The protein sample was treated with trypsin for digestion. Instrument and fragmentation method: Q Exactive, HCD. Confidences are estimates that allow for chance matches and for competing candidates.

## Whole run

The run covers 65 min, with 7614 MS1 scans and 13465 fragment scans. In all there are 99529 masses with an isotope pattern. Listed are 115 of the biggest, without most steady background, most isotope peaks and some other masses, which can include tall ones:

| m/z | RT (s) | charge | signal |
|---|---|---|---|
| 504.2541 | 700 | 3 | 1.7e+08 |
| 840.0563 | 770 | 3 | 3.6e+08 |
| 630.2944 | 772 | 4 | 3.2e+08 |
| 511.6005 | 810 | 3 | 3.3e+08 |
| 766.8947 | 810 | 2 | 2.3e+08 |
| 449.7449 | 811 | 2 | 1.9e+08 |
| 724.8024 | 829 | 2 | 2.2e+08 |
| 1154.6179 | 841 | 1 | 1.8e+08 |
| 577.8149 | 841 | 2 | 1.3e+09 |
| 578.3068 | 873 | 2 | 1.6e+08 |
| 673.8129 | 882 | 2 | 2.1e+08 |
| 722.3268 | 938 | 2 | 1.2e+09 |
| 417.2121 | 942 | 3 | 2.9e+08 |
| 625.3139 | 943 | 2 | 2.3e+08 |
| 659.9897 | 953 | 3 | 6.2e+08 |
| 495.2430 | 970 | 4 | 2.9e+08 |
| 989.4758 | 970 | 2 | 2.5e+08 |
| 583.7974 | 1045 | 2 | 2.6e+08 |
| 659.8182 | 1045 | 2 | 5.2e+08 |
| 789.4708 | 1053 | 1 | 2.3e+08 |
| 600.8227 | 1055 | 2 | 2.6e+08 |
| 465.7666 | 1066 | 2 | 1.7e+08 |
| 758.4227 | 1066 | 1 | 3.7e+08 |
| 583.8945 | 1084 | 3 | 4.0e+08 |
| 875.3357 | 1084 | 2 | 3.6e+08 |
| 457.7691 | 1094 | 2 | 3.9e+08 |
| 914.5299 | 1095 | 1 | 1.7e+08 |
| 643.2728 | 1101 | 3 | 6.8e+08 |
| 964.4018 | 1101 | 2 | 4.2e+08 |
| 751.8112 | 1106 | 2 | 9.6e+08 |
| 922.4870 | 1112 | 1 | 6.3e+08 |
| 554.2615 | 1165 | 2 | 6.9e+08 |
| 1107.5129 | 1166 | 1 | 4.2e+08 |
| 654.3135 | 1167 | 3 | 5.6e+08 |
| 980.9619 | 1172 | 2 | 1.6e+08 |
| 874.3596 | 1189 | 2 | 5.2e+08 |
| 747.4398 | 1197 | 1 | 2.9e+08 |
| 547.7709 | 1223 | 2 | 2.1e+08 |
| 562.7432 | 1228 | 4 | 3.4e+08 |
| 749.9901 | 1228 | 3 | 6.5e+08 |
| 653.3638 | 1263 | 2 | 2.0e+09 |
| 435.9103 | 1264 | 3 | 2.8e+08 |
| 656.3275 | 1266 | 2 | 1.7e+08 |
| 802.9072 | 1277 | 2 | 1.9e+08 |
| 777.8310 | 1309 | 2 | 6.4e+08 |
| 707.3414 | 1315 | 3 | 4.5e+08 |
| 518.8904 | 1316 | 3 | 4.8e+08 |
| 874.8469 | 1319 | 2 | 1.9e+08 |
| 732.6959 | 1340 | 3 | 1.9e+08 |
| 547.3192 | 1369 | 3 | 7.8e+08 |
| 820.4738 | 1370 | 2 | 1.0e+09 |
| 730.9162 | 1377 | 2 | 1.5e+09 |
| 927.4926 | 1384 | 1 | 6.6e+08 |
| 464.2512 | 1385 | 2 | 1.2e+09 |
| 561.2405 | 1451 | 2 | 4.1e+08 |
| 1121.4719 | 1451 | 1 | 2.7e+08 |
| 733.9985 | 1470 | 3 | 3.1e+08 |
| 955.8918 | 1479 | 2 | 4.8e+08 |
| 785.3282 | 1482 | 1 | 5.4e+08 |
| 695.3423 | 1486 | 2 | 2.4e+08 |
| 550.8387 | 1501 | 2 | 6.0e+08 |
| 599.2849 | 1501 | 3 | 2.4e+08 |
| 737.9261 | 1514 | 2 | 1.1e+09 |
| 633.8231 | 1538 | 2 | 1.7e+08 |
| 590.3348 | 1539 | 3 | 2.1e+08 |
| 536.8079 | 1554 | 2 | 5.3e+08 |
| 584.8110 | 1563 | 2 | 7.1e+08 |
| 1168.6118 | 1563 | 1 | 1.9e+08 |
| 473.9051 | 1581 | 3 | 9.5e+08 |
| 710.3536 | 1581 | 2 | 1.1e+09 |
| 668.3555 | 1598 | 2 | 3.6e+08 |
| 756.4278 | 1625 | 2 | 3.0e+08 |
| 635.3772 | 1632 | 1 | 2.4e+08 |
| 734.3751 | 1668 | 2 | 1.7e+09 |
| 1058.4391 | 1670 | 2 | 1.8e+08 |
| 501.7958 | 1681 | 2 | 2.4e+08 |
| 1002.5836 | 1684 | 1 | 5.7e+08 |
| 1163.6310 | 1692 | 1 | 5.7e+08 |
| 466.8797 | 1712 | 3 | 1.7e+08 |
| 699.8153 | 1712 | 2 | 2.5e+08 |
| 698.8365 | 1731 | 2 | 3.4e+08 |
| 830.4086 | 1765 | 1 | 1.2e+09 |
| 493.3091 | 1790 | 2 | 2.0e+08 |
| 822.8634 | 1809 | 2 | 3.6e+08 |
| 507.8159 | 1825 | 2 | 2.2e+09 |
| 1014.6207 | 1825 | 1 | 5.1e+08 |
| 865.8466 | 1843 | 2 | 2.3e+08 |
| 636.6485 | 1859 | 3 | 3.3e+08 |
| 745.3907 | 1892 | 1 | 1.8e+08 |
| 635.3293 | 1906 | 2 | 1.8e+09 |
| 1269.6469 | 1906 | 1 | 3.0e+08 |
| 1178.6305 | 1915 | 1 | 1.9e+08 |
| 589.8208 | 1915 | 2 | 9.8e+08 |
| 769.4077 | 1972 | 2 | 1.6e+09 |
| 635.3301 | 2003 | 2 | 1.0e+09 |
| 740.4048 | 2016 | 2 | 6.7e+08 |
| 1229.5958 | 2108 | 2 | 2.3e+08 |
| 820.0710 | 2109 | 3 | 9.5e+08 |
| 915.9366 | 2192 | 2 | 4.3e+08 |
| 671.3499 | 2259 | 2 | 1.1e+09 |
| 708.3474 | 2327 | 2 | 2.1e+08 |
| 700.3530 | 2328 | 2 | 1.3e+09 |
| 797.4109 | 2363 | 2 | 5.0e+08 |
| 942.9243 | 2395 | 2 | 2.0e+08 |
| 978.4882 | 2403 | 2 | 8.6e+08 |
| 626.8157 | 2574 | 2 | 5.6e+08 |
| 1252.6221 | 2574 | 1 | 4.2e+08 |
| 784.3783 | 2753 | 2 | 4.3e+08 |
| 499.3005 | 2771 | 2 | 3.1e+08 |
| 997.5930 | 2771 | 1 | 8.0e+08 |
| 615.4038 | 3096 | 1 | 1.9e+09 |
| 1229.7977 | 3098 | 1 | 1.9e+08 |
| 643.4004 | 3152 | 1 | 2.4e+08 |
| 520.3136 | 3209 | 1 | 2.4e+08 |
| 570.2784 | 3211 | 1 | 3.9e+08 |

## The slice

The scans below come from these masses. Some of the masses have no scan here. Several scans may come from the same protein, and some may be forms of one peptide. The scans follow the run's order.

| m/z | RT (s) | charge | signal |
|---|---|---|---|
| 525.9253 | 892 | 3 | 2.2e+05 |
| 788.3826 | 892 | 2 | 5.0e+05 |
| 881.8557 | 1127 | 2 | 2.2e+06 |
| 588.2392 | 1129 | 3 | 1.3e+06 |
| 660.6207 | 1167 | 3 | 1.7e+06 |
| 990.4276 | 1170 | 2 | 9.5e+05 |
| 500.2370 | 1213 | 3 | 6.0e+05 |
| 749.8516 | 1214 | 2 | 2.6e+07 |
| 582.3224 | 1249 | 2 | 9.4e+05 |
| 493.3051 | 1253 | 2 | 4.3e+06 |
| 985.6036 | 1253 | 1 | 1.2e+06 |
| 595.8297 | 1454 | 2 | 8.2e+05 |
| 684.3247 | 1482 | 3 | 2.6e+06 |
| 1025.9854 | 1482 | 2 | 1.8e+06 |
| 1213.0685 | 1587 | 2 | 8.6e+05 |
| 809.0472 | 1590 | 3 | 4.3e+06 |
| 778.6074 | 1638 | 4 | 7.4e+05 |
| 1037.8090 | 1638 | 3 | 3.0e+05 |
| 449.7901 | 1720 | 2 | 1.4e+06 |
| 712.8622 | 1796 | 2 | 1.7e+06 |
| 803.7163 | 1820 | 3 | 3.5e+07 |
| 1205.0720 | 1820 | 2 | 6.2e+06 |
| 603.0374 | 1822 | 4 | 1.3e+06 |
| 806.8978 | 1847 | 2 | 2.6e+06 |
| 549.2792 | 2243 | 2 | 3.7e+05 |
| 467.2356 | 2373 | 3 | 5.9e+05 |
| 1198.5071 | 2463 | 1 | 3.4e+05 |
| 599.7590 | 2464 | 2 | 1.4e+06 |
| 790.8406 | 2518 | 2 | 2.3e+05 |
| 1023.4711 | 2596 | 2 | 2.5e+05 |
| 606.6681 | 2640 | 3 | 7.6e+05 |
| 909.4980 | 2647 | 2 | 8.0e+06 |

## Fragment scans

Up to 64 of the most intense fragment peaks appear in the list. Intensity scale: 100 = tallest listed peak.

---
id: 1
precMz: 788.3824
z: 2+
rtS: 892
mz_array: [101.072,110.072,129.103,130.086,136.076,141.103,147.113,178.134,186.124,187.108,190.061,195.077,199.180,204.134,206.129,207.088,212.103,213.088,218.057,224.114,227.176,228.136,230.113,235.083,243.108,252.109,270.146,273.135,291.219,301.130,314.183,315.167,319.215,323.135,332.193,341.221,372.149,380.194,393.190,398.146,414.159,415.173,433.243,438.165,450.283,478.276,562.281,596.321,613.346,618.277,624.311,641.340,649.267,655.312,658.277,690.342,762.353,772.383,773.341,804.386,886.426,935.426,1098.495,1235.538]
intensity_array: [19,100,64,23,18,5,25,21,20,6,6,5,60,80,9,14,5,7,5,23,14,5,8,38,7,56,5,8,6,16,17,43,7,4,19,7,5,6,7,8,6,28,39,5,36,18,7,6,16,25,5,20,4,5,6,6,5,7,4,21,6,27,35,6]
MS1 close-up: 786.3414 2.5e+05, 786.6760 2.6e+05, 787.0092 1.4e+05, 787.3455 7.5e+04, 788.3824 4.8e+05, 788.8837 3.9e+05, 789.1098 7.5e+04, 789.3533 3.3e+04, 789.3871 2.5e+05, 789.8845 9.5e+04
Likeliest peptide: LINHYMNQETQGK
ID confidence: secure
Peak labels:
imm(H) 110.072
y2 204.134
y1-H2O 129.103
a2 199.180
internal-NH 252.109
y3-NH3 315.167
y4 433.243
a4 450.283
y9 1098.495
internal-NHY 415.173
y8 935.426
y1 147.113
y10^2 618.277
internal-NH-CO 224.114
y1-NH3 130.086
y7 804.386
y2-H2O 186.124
b5 641.340
imm(Q) 101.072
y3 332.193
b4 478.276
imm(Y) 136.076
y3-H2O 314.183
a5 613.346
internal-HY 301.130
b2 227.176
internal-HY-CO 273.135
internal-TQ 230.113
y5 562.281
b6 772.383
b3 341.221
internal-NQ 243.108
y10 1235.538
y6 690.342
b7 886.426
y2-NH3 187.108
internal-TQ-H2O 212.103
b5-NH3 624.311
internal-NQE 372.149
internal-IN 228.136

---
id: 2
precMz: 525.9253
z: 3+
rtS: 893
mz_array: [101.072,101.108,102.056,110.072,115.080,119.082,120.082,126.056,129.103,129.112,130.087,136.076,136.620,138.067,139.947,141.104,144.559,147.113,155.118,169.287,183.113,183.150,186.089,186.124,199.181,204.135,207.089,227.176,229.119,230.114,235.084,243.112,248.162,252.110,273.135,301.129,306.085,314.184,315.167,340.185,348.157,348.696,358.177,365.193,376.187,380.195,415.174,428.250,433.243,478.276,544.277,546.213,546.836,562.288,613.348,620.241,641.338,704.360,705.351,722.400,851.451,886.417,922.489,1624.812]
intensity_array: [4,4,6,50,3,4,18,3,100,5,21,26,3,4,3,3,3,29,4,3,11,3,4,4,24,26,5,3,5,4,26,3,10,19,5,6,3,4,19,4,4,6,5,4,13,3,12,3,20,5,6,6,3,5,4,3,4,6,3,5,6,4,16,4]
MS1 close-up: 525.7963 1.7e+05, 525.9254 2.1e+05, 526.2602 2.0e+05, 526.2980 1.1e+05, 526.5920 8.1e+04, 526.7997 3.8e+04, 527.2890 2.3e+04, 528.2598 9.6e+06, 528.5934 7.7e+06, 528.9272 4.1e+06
Same neutral mass as scan 1, in a different charge state and at about the same time. Recurring here: that scan's b2, b4, b5, b7, y1, y2, y4 and y5.
Likeliest peptide: LINHYMNQETQGK
ID confidence: secure
Peak labels:
y1-H2O 129.103
imm(H) 110.072
y1 147.113
imm(Y) 136.076
y2 204.135
a2 199.181
y1-NH3 130.087
y4 433.243
y3-NH3 315.167
internal-NHY 415.174
y5-H2O 544.277
imm(E) 102.056
internal-NHYM 546.213
y5-NH3^2 273.135
b4 478.276
y5 562.288
a5 613.348
b5 641.338
y2-H2O 186.124
y3-H2O 314.184
internal-INH 365.193
imm(K) 101.108
imm(Q) 101.072
b7 886.417
b2 227.176

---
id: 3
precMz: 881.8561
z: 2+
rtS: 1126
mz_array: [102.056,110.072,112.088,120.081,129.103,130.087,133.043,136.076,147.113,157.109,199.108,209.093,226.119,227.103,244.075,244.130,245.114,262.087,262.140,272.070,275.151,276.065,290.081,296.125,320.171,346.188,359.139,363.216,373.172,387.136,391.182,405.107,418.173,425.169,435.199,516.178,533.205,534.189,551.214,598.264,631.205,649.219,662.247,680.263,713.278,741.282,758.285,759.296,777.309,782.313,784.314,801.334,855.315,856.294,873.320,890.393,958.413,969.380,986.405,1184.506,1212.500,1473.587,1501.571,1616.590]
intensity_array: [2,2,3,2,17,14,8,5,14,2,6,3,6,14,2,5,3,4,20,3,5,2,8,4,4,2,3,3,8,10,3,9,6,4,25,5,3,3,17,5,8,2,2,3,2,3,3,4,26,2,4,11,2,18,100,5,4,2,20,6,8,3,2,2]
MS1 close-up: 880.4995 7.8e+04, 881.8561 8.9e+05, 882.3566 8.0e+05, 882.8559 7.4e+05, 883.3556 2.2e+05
Likeliest peptide: RYDYC[Carbamidomethyl]DIPEC[Carbamidomethyl]EDK
ID confidence: secure
Peak labels:
b6 873.320
y6 777.309
b3 435.199
b7 986.405
y2 262.140
b6-NH3 856.294
y1-H2O 129.103
y4 551.214
y1 147.113
internal-PE 227.103
y1-NH3 130.087
internal-PEC[Carbamidomethyl] 387.136
internal-C[Carbamidomethyl]ED 405.107
y3-H2O 373.172
internal-PEC[Carbamidomethyl]ED 631.205
b9 1212.500
imm(C(cam)) 133.043
internal-EC[Carbamidomethyl] 290.081
internal-PE-CO 199.108
a9 1184.506
b3-NH3 418.173
y7 890.393
b4 598.264
internal-PEC[Carbamidomethyl]E 516.178
y2-H2O 244.130
imm(Y) 136.076
y6-H2O 759.296
a7 958.413
b2 320.171
internal-EC[Carbamidomethyl]-CO 262.087
internal-EC[Carbamidomethyl]-H2O 272.070
y5 680.263
internal-PE-H2O 209.093
a11 1473.587
y2-NH3 245.114
imm(R-NH3) 112.088
y3 391.182
y4-H2O 533.205
y4-NH3 534.189
internal-C[Carbamidomethyl]D 276.065
b7-NH3 969.380
b11 1501.571
imm(E) 102.056
b12 1616.590
y5-H2O 662.247
b6-H2O 855.315

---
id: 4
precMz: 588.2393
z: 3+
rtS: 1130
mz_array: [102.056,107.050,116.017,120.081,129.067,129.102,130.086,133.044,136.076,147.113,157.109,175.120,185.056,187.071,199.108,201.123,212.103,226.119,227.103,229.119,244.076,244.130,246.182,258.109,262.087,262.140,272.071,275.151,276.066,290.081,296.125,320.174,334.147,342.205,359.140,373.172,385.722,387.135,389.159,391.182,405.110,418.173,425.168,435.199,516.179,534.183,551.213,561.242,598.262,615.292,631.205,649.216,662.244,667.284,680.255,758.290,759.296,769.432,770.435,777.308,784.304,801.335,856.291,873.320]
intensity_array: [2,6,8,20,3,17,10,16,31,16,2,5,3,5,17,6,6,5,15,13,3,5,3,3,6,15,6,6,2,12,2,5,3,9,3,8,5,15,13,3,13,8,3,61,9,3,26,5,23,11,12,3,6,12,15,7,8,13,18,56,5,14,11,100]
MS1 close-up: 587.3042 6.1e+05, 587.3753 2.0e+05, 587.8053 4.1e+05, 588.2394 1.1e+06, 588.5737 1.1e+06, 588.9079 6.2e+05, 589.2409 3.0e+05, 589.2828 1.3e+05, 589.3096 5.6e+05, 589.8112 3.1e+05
The same neutral mass as scan 3, at another charge and at about the same time. The peaks in common include that scan's b4, b6, y1, y2, y3, y4, y5 and y6.
Likeliest peptide: RYDYC[Carbamidomethyl]DIPEC[Carbamidomethyl]EDK
ID confidence: secure
Peak labels:
b6 873.320
b3 435.199
y6 777.308
imm(Y) 136.076
y4 551.213
b4 598.262
internal-PE-CO 199.108
y1-H2O 129.102
y1 147.113
imm(C(cam)) 133.044
internal-PE 227.103
y2 262.140
y5 680.255
internal-PEC[Carbamidomethyl] 387.135
internal-C[Carbamidomethyl]ED 405.110
internal-DI 229.119
y6^2 389.159
internal-EC[Carbamidomethyl] 290.081
internal-PEC[Carbamidomethyl]ED 631.205
b6-NH3 856.291
y1-NH3 130.086
internal-PEC[Carbamidomethyl]E 516.179
y3-H2O 373.172
b3-NH3 418.173
y6-H2O 759.296
b5 758.290
internal-EC[Carbamidomethyl]-H2O 272.071
internal-EC[Carbamidomethyl]-CO 262.087
y5-H2O 662.244
internal-DI-CO 201.123
b2 320.174
y2-H2O 244.130
y4-NH3 534.183
y3 391.182
internal-C[Carbamidomethyl]D 276.066
imm(E) 102.056

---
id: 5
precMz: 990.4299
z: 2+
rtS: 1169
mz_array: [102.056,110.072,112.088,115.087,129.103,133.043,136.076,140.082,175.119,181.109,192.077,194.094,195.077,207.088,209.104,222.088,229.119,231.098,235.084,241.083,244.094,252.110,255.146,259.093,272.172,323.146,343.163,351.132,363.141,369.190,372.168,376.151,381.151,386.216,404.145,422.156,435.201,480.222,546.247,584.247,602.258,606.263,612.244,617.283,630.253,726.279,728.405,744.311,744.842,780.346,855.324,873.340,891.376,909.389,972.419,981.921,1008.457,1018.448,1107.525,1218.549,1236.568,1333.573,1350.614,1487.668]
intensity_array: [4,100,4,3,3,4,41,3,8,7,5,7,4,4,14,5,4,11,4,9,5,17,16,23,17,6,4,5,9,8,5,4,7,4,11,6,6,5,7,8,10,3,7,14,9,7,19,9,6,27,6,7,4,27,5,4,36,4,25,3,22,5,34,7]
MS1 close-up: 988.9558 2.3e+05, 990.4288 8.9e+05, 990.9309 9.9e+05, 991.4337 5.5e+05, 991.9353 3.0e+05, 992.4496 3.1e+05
Likeliest peptide: EEYAHNEVVEYAC[Carbamidomethyl]NPR
ID confidence: secure
Peak labels:
imm(H) 110.072
imm(Y) 136.076
y8 1008.457
y11 1350.614
y6 780.346
y7 909.389
y9 1107.525
b2 259.093
y10 1236.568
internal-HN 252.110
y2 272.172
y2-NH3 255.146
y5 617.283
internal-AH 209.104
a2 231.098
b3-H2O 404.145
a5 602.258
b5 630.253
internal-HNE-H2O 363.141
b2-H2O 241.083
y3-NH3 369.190
y1 175.119
internal-AH-CO 181.109
y12 1487.668
internal-HNE 381.151
b7 873.340
y4 546.247
b6-H2O 726.279
b5-H2O 612.244
b7-H2O 855.324
internal-AHN 323.146
b3 422.156
internal-HNEV 480.222
internal-YAH 372.168
internal-NE 244.094
imm(C(cam)) 133.043
internal-NEV 343.163
y3 386.216
prec-NH3^2 981.921
y7-H2O 891.376
a1 102.056
internal-EV 229.119
imm(R-NH3) 112.088
y10-H2O 1218.549

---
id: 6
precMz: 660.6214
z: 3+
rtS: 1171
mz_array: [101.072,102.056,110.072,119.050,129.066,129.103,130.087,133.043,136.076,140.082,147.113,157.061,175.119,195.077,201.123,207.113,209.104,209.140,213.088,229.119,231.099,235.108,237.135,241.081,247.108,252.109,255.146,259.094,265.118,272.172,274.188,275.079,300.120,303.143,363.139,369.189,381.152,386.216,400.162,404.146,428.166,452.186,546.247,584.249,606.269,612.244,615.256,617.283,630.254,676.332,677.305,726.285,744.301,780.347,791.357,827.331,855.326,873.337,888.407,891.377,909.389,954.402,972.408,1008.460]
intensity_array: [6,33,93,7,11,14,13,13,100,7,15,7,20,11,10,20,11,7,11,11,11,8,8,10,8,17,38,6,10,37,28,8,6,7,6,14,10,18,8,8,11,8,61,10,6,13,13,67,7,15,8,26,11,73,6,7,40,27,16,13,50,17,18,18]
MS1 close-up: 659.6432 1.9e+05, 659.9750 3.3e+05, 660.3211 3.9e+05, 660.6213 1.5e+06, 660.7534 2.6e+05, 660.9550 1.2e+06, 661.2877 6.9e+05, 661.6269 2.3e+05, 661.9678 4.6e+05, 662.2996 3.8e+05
The same neutral mass as scan 5, at another charge and at about the same time. The peaks in common include scan 5's y1, y2, y3, y4, y5, y6, y7 and y8.
Likeliest peptide: EEYAHNEVVEYAC[Carbamidomethyl]NPR
ID confidence: secure
Peak labels:
imm(Y) 136.076
imm(H) 110.072
y6 780.347
y5 617.283
y4 546.247
y7 909.389
b7-H2O 855.326
y2-NH3 255.146
y2 272.172
a1 102.056
b7 873.337
b6-H2O 726.285
y1 175.119
internal-YA-CO 207.113
y8 1008.460
y3 386.216
b8 972.408
b8-H2O 954.402
internal-HN 252.109
y3-NH3 369.189
y7-H2O 891.377
imm(C(cam)) 133.043
b5-H2O 612.244
b6 744.301
a2 231.099
b7-H2O^2 428.166
internal-AH 209.104
internal-EV 229.119
internal-HNE 381.152
b2-H2O 241.081
internal-EV-CO 201.123
internal-YA 235.108
internal-C[Carbamidomethyl]N 275.079
b3-H2O 404.146
b5 630.254
b2 259.094

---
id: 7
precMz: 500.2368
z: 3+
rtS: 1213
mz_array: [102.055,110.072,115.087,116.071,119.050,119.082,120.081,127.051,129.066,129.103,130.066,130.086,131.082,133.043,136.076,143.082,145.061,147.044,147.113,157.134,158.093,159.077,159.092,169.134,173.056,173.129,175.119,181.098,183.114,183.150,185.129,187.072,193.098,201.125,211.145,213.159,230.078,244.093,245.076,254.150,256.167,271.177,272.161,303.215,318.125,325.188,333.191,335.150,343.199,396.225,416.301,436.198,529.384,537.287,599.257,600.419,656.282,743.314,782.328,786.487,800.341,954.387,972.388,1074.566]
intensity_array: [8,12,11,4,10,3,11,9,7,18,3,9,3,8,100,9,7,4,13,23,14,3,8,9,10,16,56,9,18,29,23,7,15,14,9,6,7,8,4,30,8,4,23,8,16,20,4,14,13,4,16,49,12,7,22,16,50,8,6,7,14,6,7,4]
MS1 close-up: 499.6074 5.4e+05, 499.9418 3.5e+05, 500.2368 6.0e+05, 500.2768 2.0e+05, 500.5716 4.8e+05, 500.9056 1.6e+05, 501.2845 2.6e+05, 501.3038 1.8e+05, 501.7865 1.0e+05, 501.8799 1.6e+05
Likeliest peptide: LSALAAGDGSGYTC[Carbamidomethyl]R
ID confidence: secure
Peak labels:
imm(Y) 136.076
y1 175.119
y5 656.282
y3 436.198
b3-H2O 254.150
b3 272.161
internal-AL 185.129
internal-AL-CO 157.134
y4 599.257
b2-H2O 183.114
a2 173.129
y2-NH3 318.125
y7 800.341
y1-NH3 158.093
y2 335.150
b2 201.125
internal-SALA 343.199
internal-AA-CO 115.087
internal-GD 173.056
internal-AA 143.082
internal-GS-H2O 127.051
imm(C(cam)) 133.043
internal-ALA 256.167
internal-AGD 244.093
y6 743.314
y9 972.388
internal-AG 129.066
internal-GS 145.061
internal-GDG 230.078
y7-H2O 782.328
y9-H2O 954.387
internal-SA-CO 131.082
internal-SA 159.077

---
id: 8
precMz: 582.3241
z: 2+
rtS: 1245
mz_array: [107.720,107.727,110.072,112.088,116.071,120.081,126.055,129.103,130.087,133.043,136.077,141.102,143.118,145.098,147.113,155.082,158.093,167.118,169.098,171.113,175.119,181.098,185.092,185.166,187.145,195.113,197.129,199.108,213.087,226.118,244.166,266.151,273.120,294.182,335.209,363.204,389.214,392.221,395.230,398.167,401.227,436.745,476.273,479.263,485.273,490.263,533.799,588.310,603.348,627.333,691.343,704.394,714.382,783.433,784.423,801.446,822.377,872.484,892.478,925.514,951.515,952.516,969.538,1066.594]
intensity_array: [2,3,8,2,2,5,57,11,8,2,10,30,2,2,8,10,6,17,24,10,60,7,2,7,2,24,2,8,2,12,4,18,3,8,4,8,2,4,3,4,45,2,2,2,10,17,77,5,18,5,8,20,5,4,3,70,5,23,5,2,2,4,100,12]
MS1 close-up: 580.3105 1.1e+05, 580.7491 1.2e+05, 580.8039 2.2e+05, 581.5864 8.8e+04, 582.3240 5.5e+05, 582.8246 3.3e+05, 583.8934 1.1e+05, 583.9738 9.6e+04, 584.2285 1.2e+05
Likeliest peptide: PPPAPTLTVDR
ID confidence: secure
Peak labels:
y9 969.538
y10^2 533.799
y7 801.446
y1 175.119
y7^2 401.227
internal-PA-CO 141.102
b2 195.113
internal-PA 169.098
y8 872.484
y6 704.394
y5 603.348
internal-PPA 266.151
a2 167.118
y4 490.263
y10 1066.594
y9^2 485.273
internal-PT-CO 171.113
internal-PT 199.108
b4 363.204
internal-PT-H2O 181.098
y1-NH3 158.093
internal-PTLTVD 627.333
y9-NH3 952.516
a4 335.209
y7-H2O^2 392.221
y7-H2O 783.433
y2-NH3 273.120
y7-NH3 784.423
y8^2 436.745
y3 389.214
imm(R-NH3) 112.088
y9-H2O^2 476.273

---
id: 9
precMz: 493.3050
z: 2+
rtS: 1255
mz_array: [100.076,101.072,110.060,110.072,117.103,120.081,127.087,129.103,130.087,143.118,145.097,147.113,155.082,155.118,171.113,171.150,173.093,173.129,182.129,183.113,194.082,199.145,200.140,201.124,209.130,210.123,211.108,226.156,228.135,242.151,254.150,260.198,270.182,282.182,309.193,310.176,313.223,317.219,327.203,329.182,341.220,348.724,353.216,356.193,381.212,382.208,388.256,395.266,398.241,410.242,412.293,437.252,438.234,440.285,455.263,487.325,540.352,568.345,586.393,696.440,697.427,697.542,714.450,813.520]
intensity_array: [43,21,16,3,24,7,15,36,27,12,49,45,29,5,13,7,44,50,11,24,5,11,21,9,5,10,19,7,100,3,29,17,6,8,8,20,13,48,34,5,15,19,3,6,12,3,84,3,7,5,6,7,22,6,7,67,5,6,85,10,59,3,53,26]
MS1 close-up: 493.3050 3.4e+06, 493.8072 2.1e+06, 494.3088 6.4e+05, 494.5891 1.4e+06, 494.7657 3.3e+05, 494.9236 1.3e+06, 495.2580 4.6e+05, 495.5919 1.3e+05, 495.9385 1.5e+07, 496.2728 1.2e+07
Likeliest peptide: ATVQVVAGLK
ID confidence: secure
Peak labels:
internal-VQ 228.135
y6 586.393
y4 388.256
y5 487.325
y7-NH3 697.427
y7 714.450
internal-TV-CO 173.129
a2 145.097
y3 317.219
y1 147.113
b2 173.093
y1-H2O 129.103
internal-VQV 327.203
b2-H2O 155.082
b3-H2O 254.150
y1-NH3 130.087
y8 813.520
internal-TV-H2O 183.113
imm(Q) 101.072
internal-VQ-CO 200.140
y2 260.198
internal-VAGL 341.220
internal-VA 171.113
internal-VA-CO 143.118
internal-VV 199.145
internal-TV 201.124
internal-VV-CO 171.150
internal-QVVA 398.241
internal-VVA 270.182
internal-TVQ 329.182
b4-H2O 382.208
internal-AGL 242.151

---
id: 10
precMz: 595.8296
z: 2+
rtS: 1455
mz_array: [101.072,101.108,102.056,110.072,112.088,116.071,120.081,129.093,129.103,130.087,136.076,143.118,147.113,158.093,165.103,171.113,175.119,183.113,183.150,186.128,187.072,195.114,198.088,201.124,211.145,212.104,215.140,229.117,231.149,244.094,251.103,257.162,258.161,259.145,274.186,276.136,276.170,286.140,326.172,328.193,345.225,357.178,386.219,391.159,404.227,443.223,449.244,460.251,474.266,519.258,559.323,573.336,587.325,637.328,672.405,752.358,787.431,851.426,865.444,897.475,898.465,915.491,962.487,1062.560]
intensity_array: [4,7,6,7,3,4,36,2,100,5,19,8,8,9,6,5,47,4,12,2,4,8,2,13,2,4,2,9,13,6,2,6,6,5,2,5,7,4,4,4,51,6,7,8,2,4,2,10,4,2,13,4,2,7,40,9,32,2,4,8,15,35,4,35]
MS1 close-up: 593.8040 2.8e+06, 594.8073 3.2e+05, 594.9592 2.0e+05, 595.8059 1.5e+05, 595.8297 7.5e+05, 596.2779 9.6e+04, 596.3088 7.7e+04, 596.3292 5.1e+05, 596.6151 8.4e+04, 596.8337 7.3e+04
Likeliest peptide: KFQDLVDAVR
ID confidence: secure
From: Thrombospondin-1 (THBS1, P07996)
Peak labels:
y3 345.225
y1 175.119
y6 672.405
imm(F) 120.081
y9 1062.560
y8 915.491
y7 787.431
y8-NH3 898.465
y5 559.323
internal-DL-CO 201.124
y4 460.251
y1-NH3 158.093
internal-DL 229.117
y8-H2O 897.475
internal-AV-CO 143.118
internal-FQD 391.159
b3-H2O 386.219
a1 101.108
b2 276.170
b2-H2O 258.161
y2-NH3 257.162
internal-QD 244.094
internal-QDL 357.178
b2-NH3 259.145
internal-FQ 276.136
internal-AV 171.113
y4-NH3 443.223
imm(Q) 101.072
internal-DA 187.072
internal-VDA 286.140
imm(R-NH3) 112.088
prec-NH3^2 587.325
b3 404.227
y8-H2O^2 449.244
y2 274.186
b4 519.258

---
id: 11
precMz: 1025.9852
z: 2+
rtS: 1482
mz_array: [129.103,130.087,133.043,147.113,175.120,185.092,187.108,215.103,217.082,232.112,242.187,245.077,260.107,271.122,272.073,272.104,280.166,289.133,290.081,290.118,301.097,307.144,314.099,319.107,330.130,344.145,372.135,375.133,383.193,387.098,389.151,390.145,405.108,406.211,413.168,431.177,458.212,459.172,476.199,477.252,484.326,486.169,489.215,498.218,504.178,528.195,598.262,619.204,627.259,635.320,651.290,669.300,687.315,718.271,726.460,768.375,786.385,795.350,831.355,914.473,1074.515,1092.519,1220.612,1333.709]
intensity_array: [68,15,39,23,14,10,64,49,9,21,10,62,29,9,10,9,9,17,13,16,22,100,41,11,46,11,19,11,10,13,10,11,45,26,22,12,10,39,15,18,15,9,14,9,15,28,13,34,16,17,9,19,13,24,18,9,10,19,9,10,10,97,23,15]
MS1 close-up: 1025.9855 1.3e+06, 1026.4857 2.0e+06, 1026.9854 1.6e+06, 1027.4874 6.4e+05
Likeliest peptide: DVDEC[Carbamidomethyl]VLKPSIC[Carbamidomethyl]GTAVC[Carbamidomethyl]K
ID confidence: secure
Peak labels:
y2 307.144
y10 1092.519
y1-H2O 129.103
a2 187.108
internal-DE 245.077
b2 215.103
b3 330.130
internal-DEC[Carbamidomethyl] 405.108
imm(C(cam)) 133.043
b4 459.172
b5 619.204
internal-C[Carbamidomethyl]V 260.107
y3 406.211
b6 718.271
y11 1220.612
y1 147.113
internal-C[Carbamidomethyl]GT-H2O 301.097
internal-C[Carbamidomethyl]V-CO 232.112
y7 795.350
y4 477.252
y2-H2O 289.133
y6 635.320
y2-NH3 290.118
internal-VDEC[Carbamidomethyl] 504.178
y1-NH3 130.087
y12 1333.709
internal-EC[Carbamidomethyl] 290.081
internal-DEC[Carbamidomethyl]-H2O 387.098
a4 431.177
internal-VDE 344.145
internal-C[Carbamidomethyl]GTA 390.145
internal-C[Carbamidomethyl]GT 319.107
internal-EC[Carbamidomethyl]-H2O 272.073
internal-LK 242.187
internal-EC[Carbamidomethyl]V 389.151
internal-PS 185.092
y10-H2O 1074.515
b7 831.355
internal-DE-CO 217.082

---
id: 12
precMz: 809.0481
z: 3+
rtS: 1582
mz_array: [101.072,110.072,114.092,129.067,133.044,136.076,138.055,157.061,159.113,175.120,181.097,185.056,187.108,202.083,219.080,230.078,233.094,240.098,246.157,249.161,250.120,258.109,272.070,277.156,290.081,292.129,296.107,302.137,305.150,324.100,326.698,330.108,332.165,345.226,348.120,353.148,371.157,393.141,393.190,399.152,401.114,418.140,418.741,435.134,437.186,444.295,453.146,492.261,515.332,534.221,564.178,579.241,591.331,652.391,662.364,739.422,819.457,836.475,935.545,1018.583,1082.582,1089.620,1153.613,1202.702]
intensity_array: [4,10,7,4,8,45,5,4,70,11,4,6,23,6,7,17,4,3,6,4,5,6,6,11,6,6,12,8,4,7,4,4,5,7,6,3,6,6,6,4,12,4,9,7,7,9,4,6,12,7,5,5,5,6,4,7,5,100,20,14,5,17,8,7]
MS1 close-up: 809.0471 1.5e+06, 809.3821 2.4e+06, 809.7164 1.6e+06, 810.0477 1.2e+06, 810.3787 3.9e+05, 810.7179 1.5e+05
Likeliest peptide: SVDNYQEC[Carbamidomethyl]YLAM[Oxidation]VPSHAVVAR
ID confidence: secure
Peak labels:
y8 836.475
a2 159.113
imm(Y) 136.076
b2 187.108
y9 935.545
y11-CH4SO 1089.620
internal-DN 230.078
y10-CH4SO 1018.583
internal-C[Carbamidomethyl]Y-CO 296.107
y5 515.332
y1 175.120
internal-YL 277.156
imm(H) 110.072
y8^2 418.741
y4 444.295
b3 302.137
imm(C(cam)) 133.044
y11 1153.613
internal-C[Carbamidomethyl]Y 324.100
y7 739.422
internal-C[Carbamidomethyl]YL 437.186
y12-CH4SO 1202.702
internal-AM[Oxidation] 219.080
y3 345.226
internal-EC[Carbamidomethyl]Y-H2O 435.134
internal-PSHA 393.190
internal-PSHAV 492.261
y6 652.391
internal-DNY 393.141
internal-QE 258.109
y2 246.157
internal-YQ 292.129
internal-EC[Carbamidomethyl]-H2O 272.070
internal-EC[Carbamidomethyl] 290.081
internal-DN-CO 202.083
b5 579.241
y10 1082.582
internal-LAM[Oxidation] 332.165
internal-PSHAVV 591.331
y8-NH3 819.457
internal-QEC[Carbamidomethyl] 418.140
b4-NH3 399.152
y6^2 326.698
internal-EC[Carbamidomethyl]Y 453.146
internal-YL-CO 249.161
imm(Q) 101.072
internal-QE-H2O 240.098

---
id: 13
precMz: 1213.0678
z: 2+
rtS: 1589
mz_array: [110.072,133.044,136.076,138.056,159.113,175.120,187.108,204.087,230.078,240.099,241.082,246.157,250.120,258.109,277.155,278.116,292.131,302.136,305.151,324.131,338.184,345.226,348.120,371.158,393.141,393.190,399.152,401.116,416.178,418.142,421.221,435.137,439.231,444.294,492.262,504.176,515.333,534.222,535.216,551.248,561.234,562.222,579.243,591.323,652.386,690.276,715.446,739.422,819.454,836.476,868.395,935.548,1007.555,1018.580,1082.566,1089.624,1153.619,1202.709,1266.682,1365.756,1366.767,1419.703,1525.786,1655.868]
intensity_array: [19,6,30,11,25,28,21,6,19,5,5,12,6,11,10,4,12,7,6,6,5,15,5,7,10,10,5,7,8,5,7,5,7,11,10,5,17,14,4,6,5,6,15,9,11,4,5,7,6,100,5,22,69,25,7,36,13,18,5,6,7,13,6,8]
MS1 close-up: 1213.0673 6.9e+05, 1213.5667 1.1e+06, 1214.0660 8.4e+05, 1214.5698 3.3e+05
The same neutral mass as scan 12, at another charge and at about the same time. Shared peaks include that scan's y3, y4, y5, y6, y7, y8, y9 and y11.
Likeliest peptide: SVDNYQEC[Carbamidomethyl]YLAM[Oxidation]VPSHAVVAR
ID confidence: secure
Peak labels:
y8 836.476
y11-CH4SO 1089.624
imm(Y) 136.076
y1 175.120
a2 159.113
y10-CH4SO 1018.580
y9 935.548
b2 187.108
internal-DN 230.078
imm(H) 110.072
y12-CH4SO 1202.709
y5 515.333
y3 345.226
b5 579.243
y11 1153.619
internal-YQ 292.131
y2 246.157
y4 444.294
y6 652.386
internal-QE 258.109
internal-YL 277.155
internal-PSHA 393.190
internal-DNY 393.141
internal-PSHAVV 591.323
b4 416.178
y7 739.422
b3 302.136
internal-VPSH 421.221
a5 551.248
imm(C(cam)) 133.044
internal-NY-CO 250.120
y8-NH3 819.454
b5-NH3 562.222
b5-H2O 561.234
internal-QE-H2O 240.099
b4-NH3 399.152
internal-QEC[Carbamidomethyl] 418.142
internal-NYQE 535.216
b6-NH3 690.276
internal-NY 278.116

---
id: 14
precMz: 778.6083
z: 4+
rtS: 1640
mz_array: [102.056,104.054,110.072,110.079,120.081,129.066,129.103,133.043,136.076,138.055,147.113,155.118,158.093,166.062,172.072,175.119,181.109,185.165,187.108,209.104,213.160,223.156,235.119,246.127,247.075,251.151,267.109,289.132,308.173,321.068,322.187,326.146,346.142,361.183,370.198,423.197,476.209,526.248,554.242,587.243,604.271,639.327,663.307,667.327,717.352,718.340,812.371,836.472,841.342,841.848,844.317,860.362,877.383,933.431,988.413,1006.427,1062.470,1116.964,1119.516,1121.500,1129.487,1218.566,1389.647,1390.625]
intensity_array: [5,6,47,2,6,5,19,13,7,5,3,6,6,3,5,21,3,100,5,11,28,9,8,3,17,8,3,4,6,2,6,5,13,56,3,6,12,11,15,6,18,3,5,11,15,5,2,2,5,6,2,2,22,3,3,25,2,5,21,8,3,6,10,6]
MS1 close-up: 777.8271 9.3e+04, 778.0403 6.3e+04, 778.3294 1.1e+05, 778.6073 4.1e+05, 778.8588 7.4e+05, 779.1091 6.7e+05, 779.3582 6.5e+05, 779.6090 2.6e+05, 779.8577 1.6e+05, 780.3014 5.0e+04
Likeliest peptide: LVMDVAHIHEEC[Carbamidomethyl]C[Carbamidomethyl]KGNVLEC[Carbamidomethyl]LQDGER
ID confidence: probable
Peak labels:
a2 185.165
y3 361.183
imm(H) 110.072
b2 213.160
y8 1006.427
y7 877.383
y1 175.119
y9 1119.516
y5 604.271
internal-MD 247.075
y6 717.352
imm(C(cam)) 133.043
internal-VMD 346.142
y4 476.209
internal-AH 209.104
y12 1389.647
internal-HI-CO 223.156
internal-HI 251.151
y5-NH3 587.243
y1-NH3 158.093
internal-AHI 322.187
internal-DVAH 423.197
internal-VAH 308.173
y10 1218.566
imm(M) 104.054
y18^2 1116.964
imm(E) 102.056
internal-GN 172.072
internal-C[Carbamidomethyl]K 289.132
internal-HE 267.109
y8-H2O 988.413
internal-AH-CO 181.109
internal-C[Carbamidomethyl]C[Carbamidomethyl] 321.068
y7-NH3 860.362

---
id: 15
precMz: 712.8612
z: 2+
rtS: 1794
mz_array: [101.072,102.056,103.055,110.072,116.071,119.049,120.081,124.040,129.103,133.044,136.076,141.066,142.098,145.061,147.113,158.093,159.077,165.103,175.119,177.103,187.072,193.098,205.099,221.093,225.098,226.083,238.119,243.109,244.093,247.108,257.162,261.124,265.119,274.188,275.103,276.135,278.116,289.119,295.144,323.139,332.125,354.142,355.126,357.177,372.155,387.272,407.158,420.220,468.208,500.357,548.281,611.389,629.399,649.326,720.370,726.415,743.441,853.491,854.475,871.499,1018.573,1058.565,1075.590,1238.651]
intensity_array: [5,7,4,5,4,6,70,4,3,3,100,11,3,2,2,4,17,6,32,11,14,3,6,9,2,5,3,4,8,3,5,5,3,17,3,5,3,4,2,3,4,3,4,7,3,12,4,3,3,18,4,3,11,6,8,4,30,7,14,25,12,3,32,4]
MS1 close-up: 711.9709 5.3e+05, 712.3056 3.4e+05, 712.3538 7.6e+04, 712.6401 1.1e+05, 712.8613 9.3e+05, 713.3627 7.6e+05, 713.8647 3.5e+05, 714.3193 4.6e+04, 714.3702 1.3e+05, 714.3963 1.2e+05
Likeliest peptide: GEYGFQNELIVR
ID confidence: secure
Peak labels:
imm(Y) 136.076
imm(F) 120.081
y9 1075.590
y1 175.119
y6 743.441
y7 871.499
y4 500.357
a2 159.077
y2 274.188
b2 187.072
y7-NH3 854.475
y3 387.272
y8 1018.573
y5 629.399
internal-GF-CO 177.103
internal-YG 221.093
internal-NE 244.093
imm(E) 102.056
y7-H2O 853.491
internal-NEL 357.177
internal-GF 205.099
imm(Q) 101.072
internal-NE-H2O 226.083
y2-NH3 257.162
internal-FQ 276.135
b3-H2O 332.125
y1-NH3 158.093
y10 1238.651
internal-QN 243.109
y6-NH3 726.415
b4 407.158
internal-QNE 372.155
y9-NH3 1058.565
internal-QNE-H2O 354.142
internal-YG-CO 193.098
y5-H2O 611.389

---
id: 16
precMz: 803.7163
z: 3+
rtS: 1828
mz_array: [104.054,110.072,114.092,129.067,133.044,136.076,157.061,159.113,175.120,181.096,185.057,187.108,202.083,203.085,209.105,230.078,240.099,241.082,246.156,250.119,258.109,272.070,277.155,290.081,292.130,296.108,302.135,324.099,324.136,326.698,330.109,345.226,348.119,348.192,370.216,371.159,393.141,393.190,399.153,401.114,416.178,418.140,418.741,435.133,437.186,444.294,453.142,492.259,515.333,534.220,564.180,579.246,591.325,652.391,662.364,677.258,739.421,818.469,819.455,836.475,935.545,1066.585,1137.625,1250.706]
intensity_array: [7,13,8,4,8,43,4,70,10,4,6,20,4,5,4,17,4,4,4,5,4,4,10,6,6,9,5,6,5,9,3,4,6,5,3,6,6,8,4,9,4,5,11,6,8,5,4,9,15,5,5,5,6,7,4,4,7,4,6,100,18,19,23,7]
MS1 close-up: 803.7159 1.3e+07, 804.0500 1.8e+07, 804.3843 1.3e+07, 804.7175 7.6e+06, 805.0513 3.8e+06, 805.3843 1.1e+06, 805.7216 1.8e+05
Against scan 13, the neutral mass is about 15.99 Da lighter. Shared peaks include scan 13's y2, y3, y4, y5, y6, y7, y8 and y9. Shifted by that mass: that scan's y11 to 1137.625.
Likeliest peptide: SVDNYQEC[Carbamidomethyl]YLAMVPSHAVVAR
ID confidence: secure
Peak labels:
y8 836.475
a2 159.113
imm(Y) 136.076
y11 1137.625
b2 187.108
y10 1066.585
y9 935.545
internal-DN 230.078
y5 515.333
imm(H) 110.072
y8^2 418.741
y1 175.120
internal-YL 277.155
internal-PSHAV 492.259
y6^2 326.698
internal-C[Carbamidomethyl]YL 437.186
internal-PSHA 393.190
imm(C(cam)) 133.044
y7 739.421
y12 1250.706
y6 652.391
imm(M) 104.054
internal-YQ 292.130
internal-DNY 393.141
y8-NH3 819.455
internal-EC[Carbamidomethyl]Y-H2O 435.133
internal-PSHAVV 591.325
internal-EC[Carbamidomethyl] 290.081
internal-AM 203.085
b5 579.246
b3 302.135
y4 444.294
internal-QEC[Carbamidomethyl] 418.140
internal-YLA 348.192
internal-QE 258.109
y3 345.226
internal-EC[Carbamidomethyl]-H2O 272.070
internal-DN-CO 202.083
y2 246.156
y8-H2O 818.469
internal-EC[Carbamidomethyl]Y 453.142
internal-HA 209.105
b4 416.178
internal-QE-H2O 240.099
b4-NH3 399.153
y7^2 370.216

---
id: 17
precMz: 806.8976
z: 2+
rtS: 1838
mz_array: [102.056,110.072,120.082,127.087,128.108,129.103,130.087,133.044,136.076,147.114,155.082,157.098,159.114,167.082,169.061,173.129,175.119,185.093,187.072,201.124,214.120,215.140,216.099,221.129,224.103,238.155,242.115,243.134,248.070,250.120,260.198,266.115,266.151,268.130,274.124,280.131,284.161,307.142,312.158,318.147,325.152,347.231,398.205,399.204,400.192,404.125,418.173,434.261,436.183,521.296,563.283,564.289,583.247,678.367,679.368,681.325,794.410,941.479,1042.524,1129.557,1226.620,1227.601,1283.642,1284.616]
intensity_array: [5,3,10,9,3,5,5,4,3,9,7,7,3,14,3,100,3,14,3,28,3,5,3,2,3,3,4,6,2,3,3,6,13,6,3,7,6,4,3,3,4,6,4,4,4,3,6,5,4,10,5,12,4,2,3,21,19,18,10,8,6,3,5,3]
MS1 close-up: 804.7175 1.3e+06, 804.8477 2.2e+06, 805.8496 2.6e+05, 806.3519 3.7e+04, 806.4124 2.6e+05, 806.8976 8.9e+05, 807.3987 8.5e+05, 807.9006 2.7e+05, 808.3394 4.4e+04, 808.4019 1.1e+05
Likeliest peptide: SLEGPSTFLC[Carbamidomethyl]SSSLK
ID confidence: secure
Peak labels:
a2 173.129
b2 201.124
y6 681.325
y7 794.410
y8 941.479
internal-PS-H2O 167.082
internal-PS 185.093
y5 521.296
y9 1042.524
imm(F) 120.082
internal-GP-CO 127.087
y1 147.114
y10 1129.557
internal-PS-CO 157.098
internal-GP 155.082
y11 1226.620
y3 347.231
internal-LE 243.134
y1-NH3 130.087
y12 1283.642
internal-LE-CO 215.140
y1-H2O 129.103
imm(E) 102.056
y4 434.261
imm(C(cam)) 133.044
internal-GPS 242.115
y2 260.198
internal-EG 187.072
internal-LC[Carbamidomethyl] 274.124
b3-H2O 312.158
internal-GPS-H2O 224.103
internal-EG-H2O 169.061
internal-C[Carbamidomethyl]S 248.070

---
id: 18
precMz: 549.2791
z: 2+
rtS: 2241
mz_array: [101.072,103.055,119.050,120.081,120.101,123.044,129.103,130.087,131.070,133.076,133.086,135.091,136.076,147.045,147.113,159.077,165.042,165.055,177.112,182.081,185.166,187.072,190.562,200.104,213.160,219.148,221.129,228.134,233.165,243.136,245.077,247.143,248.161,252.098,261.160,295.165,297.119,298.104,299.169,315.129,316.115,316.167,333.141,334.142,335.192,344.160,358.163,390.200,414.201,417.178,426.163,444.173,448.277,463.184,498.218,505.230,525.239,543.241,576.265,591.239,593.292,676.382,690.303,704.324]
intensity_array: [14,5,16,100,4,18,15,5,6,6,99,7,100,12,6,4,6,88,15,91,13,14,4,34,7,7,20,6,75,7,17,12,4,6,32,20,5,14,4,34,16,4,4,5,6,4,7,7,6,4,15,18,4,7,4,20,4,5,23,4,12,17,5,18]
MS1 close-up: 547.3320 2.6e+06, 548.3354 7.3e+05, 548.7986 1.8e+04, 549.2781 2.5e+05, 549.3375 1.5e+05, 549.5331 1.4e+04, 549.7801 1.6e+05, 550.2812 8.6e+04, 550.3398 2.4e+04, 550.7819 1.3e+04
Likeliest peptide: FIEDAQVLY
ID confidence: secure
Peak labels:
imm(F) 120.081
imm(Y) 136.076
y1 182.081
a2 233.165
internal-DAQ 315.129
internal-AQ 200.104
b2 261.160
b5 576.265
b4 505.230
y2 295.165
internal-EDAQ 444.173
b6 704.324
internal-ED 245.077
internal-EDA 316.115
internal-EDA-H2O 298.104
imm(Q) 101.072
internal-DA 187.072
internal-VL-CO 185.166
internal-VL 213.160
internal-IE 243.136
b3 390.200
internal-IED 358.163
internal-QV 228.134
internal-DAQV 414.201
internal-DA-CO 159.077
internal-AQV 299.169

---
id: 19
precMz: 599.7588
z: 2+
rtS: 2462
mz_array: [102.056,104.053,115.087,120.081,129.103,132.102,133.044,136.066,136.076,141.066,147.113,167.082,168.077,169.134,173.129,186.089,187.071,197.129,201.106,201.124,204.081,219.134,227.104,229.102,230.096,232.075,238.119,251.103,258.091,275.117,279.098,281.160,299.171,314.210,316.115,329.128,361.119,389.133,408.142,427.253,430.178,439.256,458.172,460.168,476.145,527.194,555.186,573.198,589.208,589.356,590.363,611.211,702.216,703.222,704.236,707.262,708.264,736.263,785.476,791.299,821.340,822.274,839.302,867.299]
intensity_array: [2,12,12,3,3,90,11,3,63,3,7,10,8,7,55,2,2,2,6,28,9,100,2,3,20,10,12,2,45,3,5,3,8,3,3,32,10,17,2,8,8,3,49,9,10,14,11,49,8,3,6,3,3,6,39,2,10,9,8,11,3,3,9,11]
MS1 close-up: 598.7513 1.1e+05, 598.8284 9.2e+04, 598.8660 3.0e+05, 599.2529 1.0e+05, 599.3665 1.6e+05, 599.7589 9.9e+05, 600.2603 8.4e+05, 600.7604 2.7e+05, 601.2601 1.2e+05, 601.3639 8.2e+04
Likeliest peptide: MPC[Carbamidomethyl]AEDYLSL
ID confidence: secure
Peak labels:
y2 219.134
y1 132.102
imm(Y) 136.076
internal-PC[Carbamidomethyl]AED 573.198
internal-PC[Carbamidomethyl]AE 458.172
internal-PC[Carbamidomethyl] 258.091
b6 704.236
internal-PC[Carbamidomethyl]A 329.128
y2-H2O 201.124
internal-PC[Carbamidomethyl]-CO 230.096
b3 389.133
imm(M) 104.053
imm(C(cam)) 133.044
b7 867.299
internal-C[Carbamidomethyl]AED 476.145
internal-C[Carbamidomethyl]A 232.075
internal-C[Carbamidomethyl]AE 361.119
internal-PC[Carbamidomethyl]AEDY 736.263
b4 460.168
internal-C[Carbamidomethyl]A-CO 204.081
a7 839.302
b5 589.208
a2 201.106
internal-DY 279.098
b2 229.102
internal-AED 316.115
y3-H2O 314.210
internal-DY-CO 251.103
imm(E) 102.056
internal-EDY 408.142

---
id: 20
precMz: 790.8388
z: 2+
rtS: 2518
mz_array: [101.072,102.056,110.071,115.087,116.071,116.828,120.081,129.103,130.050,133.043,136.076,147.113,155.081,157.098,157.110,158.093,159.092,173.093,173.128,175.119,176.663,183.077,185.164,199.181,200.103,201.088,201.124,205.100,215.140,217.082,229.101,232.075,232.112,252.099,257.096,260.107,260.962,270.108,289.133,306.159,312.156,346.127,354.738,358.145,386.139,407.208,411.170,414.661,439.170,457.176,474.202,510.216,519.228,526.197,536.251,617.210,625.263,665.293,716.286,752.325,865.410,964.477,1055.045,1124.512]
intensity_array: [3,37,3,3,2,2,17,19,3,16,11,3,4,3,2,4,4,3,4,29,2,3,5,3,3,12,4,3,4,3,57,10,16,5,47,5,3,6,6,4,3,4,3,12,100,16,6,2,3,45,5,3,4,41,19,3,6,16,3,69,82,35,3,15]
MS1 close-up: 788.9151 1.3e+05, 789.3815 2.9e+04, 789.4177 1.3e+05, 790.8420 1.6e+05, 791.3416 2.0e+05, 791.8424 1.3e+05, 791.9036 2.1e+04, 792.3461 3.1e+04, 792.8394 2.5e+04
Likeliest peptide: C[Pyro-carbamidomethyl]LEAC[Carbamidomethyl]VISEETMR
ID confidence: favoured
Peak labels:
b3 386.139
y7 865.410
y6 752.325
a2 229.101
b2 257.096
b4 457.176
imm(E) 102.056
y8 964.477
y1 175.119
y4 536.251
imm(C(cam)) 133.043
y5 665.293
internal-C[Carbamidomethyl]V-CO 232.112
y3 407.208
y9 1124.512
internal-EA 201.088
a3 358.145
internal-AC[Carbamidomethyl] 232.075
y2-NH3 289.133
internal-C[Carbamidomethyl]V 260.107
internal-LEAC[Carbamidomethyl] 474.202
y2 306.159
internal-IS 201.124
y1-NH3 158.093
internal-IS-CO 173.128
y4-NH3 519.228
internal-SEE 346.127
internal-EA-H2O 183.077
b4-H2O 439.170
b5 617.210
internal-SE 217.082
internal-EA-CO 173.093
y1-H2O 157.110

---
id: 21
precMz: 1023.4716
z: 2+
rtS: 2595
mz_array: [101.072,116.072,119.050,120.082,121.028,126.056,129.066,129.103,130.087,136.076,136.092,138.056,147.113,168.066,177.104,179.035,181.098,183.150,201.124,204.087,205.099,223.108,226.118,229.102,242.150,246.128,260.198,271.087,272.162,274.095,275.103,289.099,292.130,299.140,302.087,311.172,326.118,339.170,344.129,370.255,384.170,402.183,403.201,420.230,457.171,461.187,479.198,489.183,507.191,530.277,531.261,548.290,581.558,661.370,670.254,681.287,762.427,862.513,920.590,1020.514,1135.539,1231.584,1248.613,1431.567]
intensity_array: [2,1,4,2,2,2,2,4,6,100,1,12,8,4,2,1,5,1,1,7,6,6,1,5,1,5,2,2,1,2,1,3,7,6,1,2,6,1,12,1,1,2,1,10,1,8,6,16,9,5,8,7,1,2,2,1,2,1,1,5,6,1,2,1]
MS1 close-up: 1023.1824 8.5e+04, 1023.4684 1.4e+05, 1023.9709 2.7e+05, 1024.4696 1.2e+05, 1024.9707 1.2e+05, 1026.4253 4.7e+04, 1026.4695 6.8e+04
Likeliest peptide: C[Pyro-carbamidomethyl]LSYYQLDGSNTIQC[Carbamidomethyl]IK
ID confidence: favoured
Peak labels:
imm(Y) 136.076
b4-H2O 489.183
b3 344.129
y3 420.230
b4 507.191
y1 147.113
y4-NH3 531.261
internal-YQ 292.130
y4 548.290
y1-NH3 130.087
a4 479.198
b3-H2O 326.118
y10 1135.539
y9 1020.514
y4-H2O 530.277
a2 229.102
y1-H2O 129.103
internal-QC[Carbamidomethyl] 289.099
y2 260.198
internal-IQC[Carbamidomethyl] 402.183
imm(Q) 101.072
y6 762.427
y11 1248.613
b5 670.254
y5 661.370
internal-LS 201.124
internal-QL 242.150
y3-NH3 403.201
y11-NH3 1231.584

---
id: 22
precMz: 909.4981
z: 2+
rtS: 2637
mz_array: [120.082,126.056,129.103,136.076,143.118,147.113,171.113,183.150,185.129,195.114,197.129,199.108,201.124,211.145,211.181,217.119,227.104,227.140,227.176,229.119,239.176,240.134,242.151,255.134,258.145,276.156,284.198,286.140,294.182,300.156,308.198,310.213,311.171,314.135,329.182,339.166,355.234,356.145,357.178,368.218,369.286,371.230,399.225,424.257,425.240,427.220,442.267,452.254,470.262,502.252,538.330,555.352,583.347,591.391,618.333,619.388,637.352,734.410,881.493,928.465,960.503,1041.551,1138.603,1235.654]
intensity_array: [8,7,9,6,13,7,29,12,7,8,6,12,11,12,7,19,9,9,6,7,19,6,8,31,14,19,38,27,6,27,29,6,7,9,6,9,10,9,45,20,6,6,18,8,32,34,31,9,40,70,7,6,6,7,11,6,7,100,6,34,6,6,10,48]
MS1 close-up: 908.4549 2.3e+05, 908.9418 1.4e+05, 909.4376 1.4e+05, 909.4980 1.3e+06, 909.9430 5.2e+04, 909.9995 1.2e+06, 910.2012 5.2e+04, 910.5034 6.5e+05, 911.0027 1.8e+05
Likeliest peptide: ADIGLLPPLPTLDPEEK
ID confidence: secure
Peak labels:
y4 502.252
y11 1235.654
b4 357.178
b5 470.262
internal-IGL 284.198
y8 928.465
internal-PTLD 427.220
a5 442.267
internal-LPP 308.198
internal-DIG 286.140
b3 300.156
y2 276.156
internal-DIGL 399.225
y2-H2O 258.145
y11^2 618.333
y10 1138.603
y1-H2O 129.103
internal-PEE 356.145
b4-H2O 339.166
b5-H2O 452.254
y1 147.113
a4 329.182
a6 555.352
b6 583.347
y9 1041.551

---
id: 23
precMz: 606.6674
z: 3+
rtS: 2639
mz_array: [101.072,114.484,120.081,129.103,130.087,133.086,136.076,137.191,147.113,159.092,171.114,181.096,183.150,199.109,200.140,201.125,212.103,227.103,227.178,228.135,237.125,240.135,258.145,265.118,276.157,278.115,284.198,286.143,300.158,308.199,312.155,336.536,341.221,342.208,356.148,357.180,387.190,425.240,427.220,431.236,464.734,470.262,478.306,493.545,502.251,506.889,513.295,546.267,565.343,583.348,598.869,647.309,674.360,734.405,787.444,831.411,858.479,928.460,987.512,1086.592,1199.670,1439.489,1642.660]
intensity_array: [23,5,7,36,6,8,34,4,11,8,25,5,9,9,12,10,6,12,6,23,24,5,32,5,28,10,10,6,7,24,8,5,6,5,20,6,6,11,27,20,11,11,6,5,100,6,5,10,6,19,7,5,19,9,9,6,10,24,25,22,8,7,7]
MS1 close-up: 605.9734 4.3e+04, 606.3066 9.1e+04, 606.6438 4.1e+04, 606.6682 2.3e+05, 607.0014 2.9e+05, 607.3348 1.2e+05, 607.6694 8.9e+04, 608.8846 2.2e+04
The same neutral mass as scan 22, in a different charge state and at about the same time. Shared peaks include scan 22's b3, b4, b5, b6, y1, y2, y4 and y8.
Likeliest peptide: ADIGLLPPLPTLDPEEK
ID confidence: secure
Peak labels:
y4 502.251
y1-H2O 129.103
y2-H2O 258.145
y2 276.157
internal-PTLD 427.220
y8 928.460
internal-LPP 308.199
internal-PEE 356.148
b6 583.348
y8^2 464.734
b5 470.262
y1 147.113
internal-IGL 284.198
b3 300.158
b4 357.180
y1-NH3 130.087
internal-DIG 286.143
y7 831.411
b6-H2O 565.343
y3-H2O 387.190

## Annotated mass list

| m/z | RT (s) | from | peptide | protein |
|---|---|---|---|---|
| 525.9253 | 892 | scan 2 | LINHYMNQETQGK | - |
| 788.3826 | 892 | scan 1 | LINHYMNQETQGK | - |
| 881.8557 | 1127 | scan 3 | RYDYC[Carbamidomethyl]DIPEC[Carbamidomethyl]EDK | - |
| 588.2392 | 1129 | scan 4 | RYDYC[Carbamidomethyl]DIPEC[Carbamidomethyl]EDK | - |
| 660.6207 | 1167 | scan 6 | EEYAHNEVVEYAC[Carbamidomethyl]NPR | - |
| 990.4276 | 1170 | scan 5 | EEYAHNEVVEYAC[Carbamidomethyl]NPR | - |
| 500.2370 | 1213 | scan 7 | LSALAAGDGSGYTC[Carbamidomethyl]R | - |
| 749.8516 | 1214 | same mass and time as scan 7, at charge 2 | LSALAAGDGSGYTC[Carbamidomethyl]R | - |
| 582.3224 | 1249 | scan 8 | PPPAPTLTVDR | - |
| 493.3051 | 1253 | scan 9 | ATVQVVAGLK | - |
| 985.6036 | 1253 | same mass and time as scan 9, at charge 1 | ATVQVVAGLK | - |
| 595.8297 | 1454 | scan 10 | KFQDLVDAVR | THBS1 |
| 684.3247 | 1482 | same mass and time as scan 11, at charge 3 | DVDEC[Carbamidomethyl]VLKPSIC[Carbamidomethyl]GTAVC[Carbamidomethyl]K | - |
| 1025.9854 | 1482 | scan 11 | DVDEC[Carbamidomethyl]VLKPSIC[Carbamidomethyl]GTAVC[Carbamidomethyl]K | - |
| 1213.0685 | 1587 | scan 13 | SVDNYQEC[Carbamidomethyl]YLAM[Oxidation]VPSHAVVAR | - |
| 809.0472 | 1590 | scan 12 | SVDNYQEC[Carbamidomethyl]YLAM[Oxidation]VPSHAVVAR | - |
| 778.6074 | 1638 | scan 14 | LVMDVAHIHEEC[Carbamidomethyl]C[Carbamidomethyl]KGNVLEC[Carbamidomethyl]LQDGER | - |
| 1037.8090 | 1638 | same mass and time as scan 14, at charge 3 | LVMDVAHIHEEC[Carbamidomethyl]C[Carbamidomethyl]KGNVLEC[Carbamidomethyl]LQDGER | - |
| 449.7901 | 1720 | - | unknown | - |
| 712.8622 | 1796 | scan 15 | GEYGFQNELIVR | - |
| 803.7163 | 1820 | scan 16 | SVDNYQEC[Carbamidomethyl]YLAMVPSHAVVAR | - |
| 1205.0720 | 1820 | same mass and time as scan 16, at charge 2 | SVDNYQEC[Carbamidomethyl]YLAMVPSHAVVAR | - |
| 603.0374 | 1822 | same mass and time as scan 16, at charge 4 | SVDNYQEC[Carbamidomethyl]YLAMVPSHAVVAR | - |
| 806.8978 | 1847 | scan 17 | SLEGPSTFLC[Carbamidomethyl]SSSLK | - |
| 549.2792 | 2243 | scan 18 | FIEDAQVLY | - |
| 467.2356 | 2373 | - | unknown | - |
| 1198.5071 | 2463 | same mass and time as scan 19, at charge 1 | MPC[Carbamidomethyl]AEDYLSL | - |
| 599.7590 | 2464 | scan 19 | MPC[Carbamidomethyl]AEDYLSL | - |
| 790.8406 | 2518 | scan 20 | C[Pyro-carbamidomethyl]LEAC[Carbamidomethyl]VISEETMR (uncertain) | - |
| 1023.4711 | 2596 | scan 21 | C[Pyro-carbamidomethyl]LSYYQLDGSNTIQC[Carbamidomethyl]IK (uncertain) | - |
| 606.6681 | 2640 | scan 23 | ADIGLLPPLPTLDPEEK | - |
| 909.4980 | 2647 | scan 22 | ADIGLLPPLPTLDPEEK | - |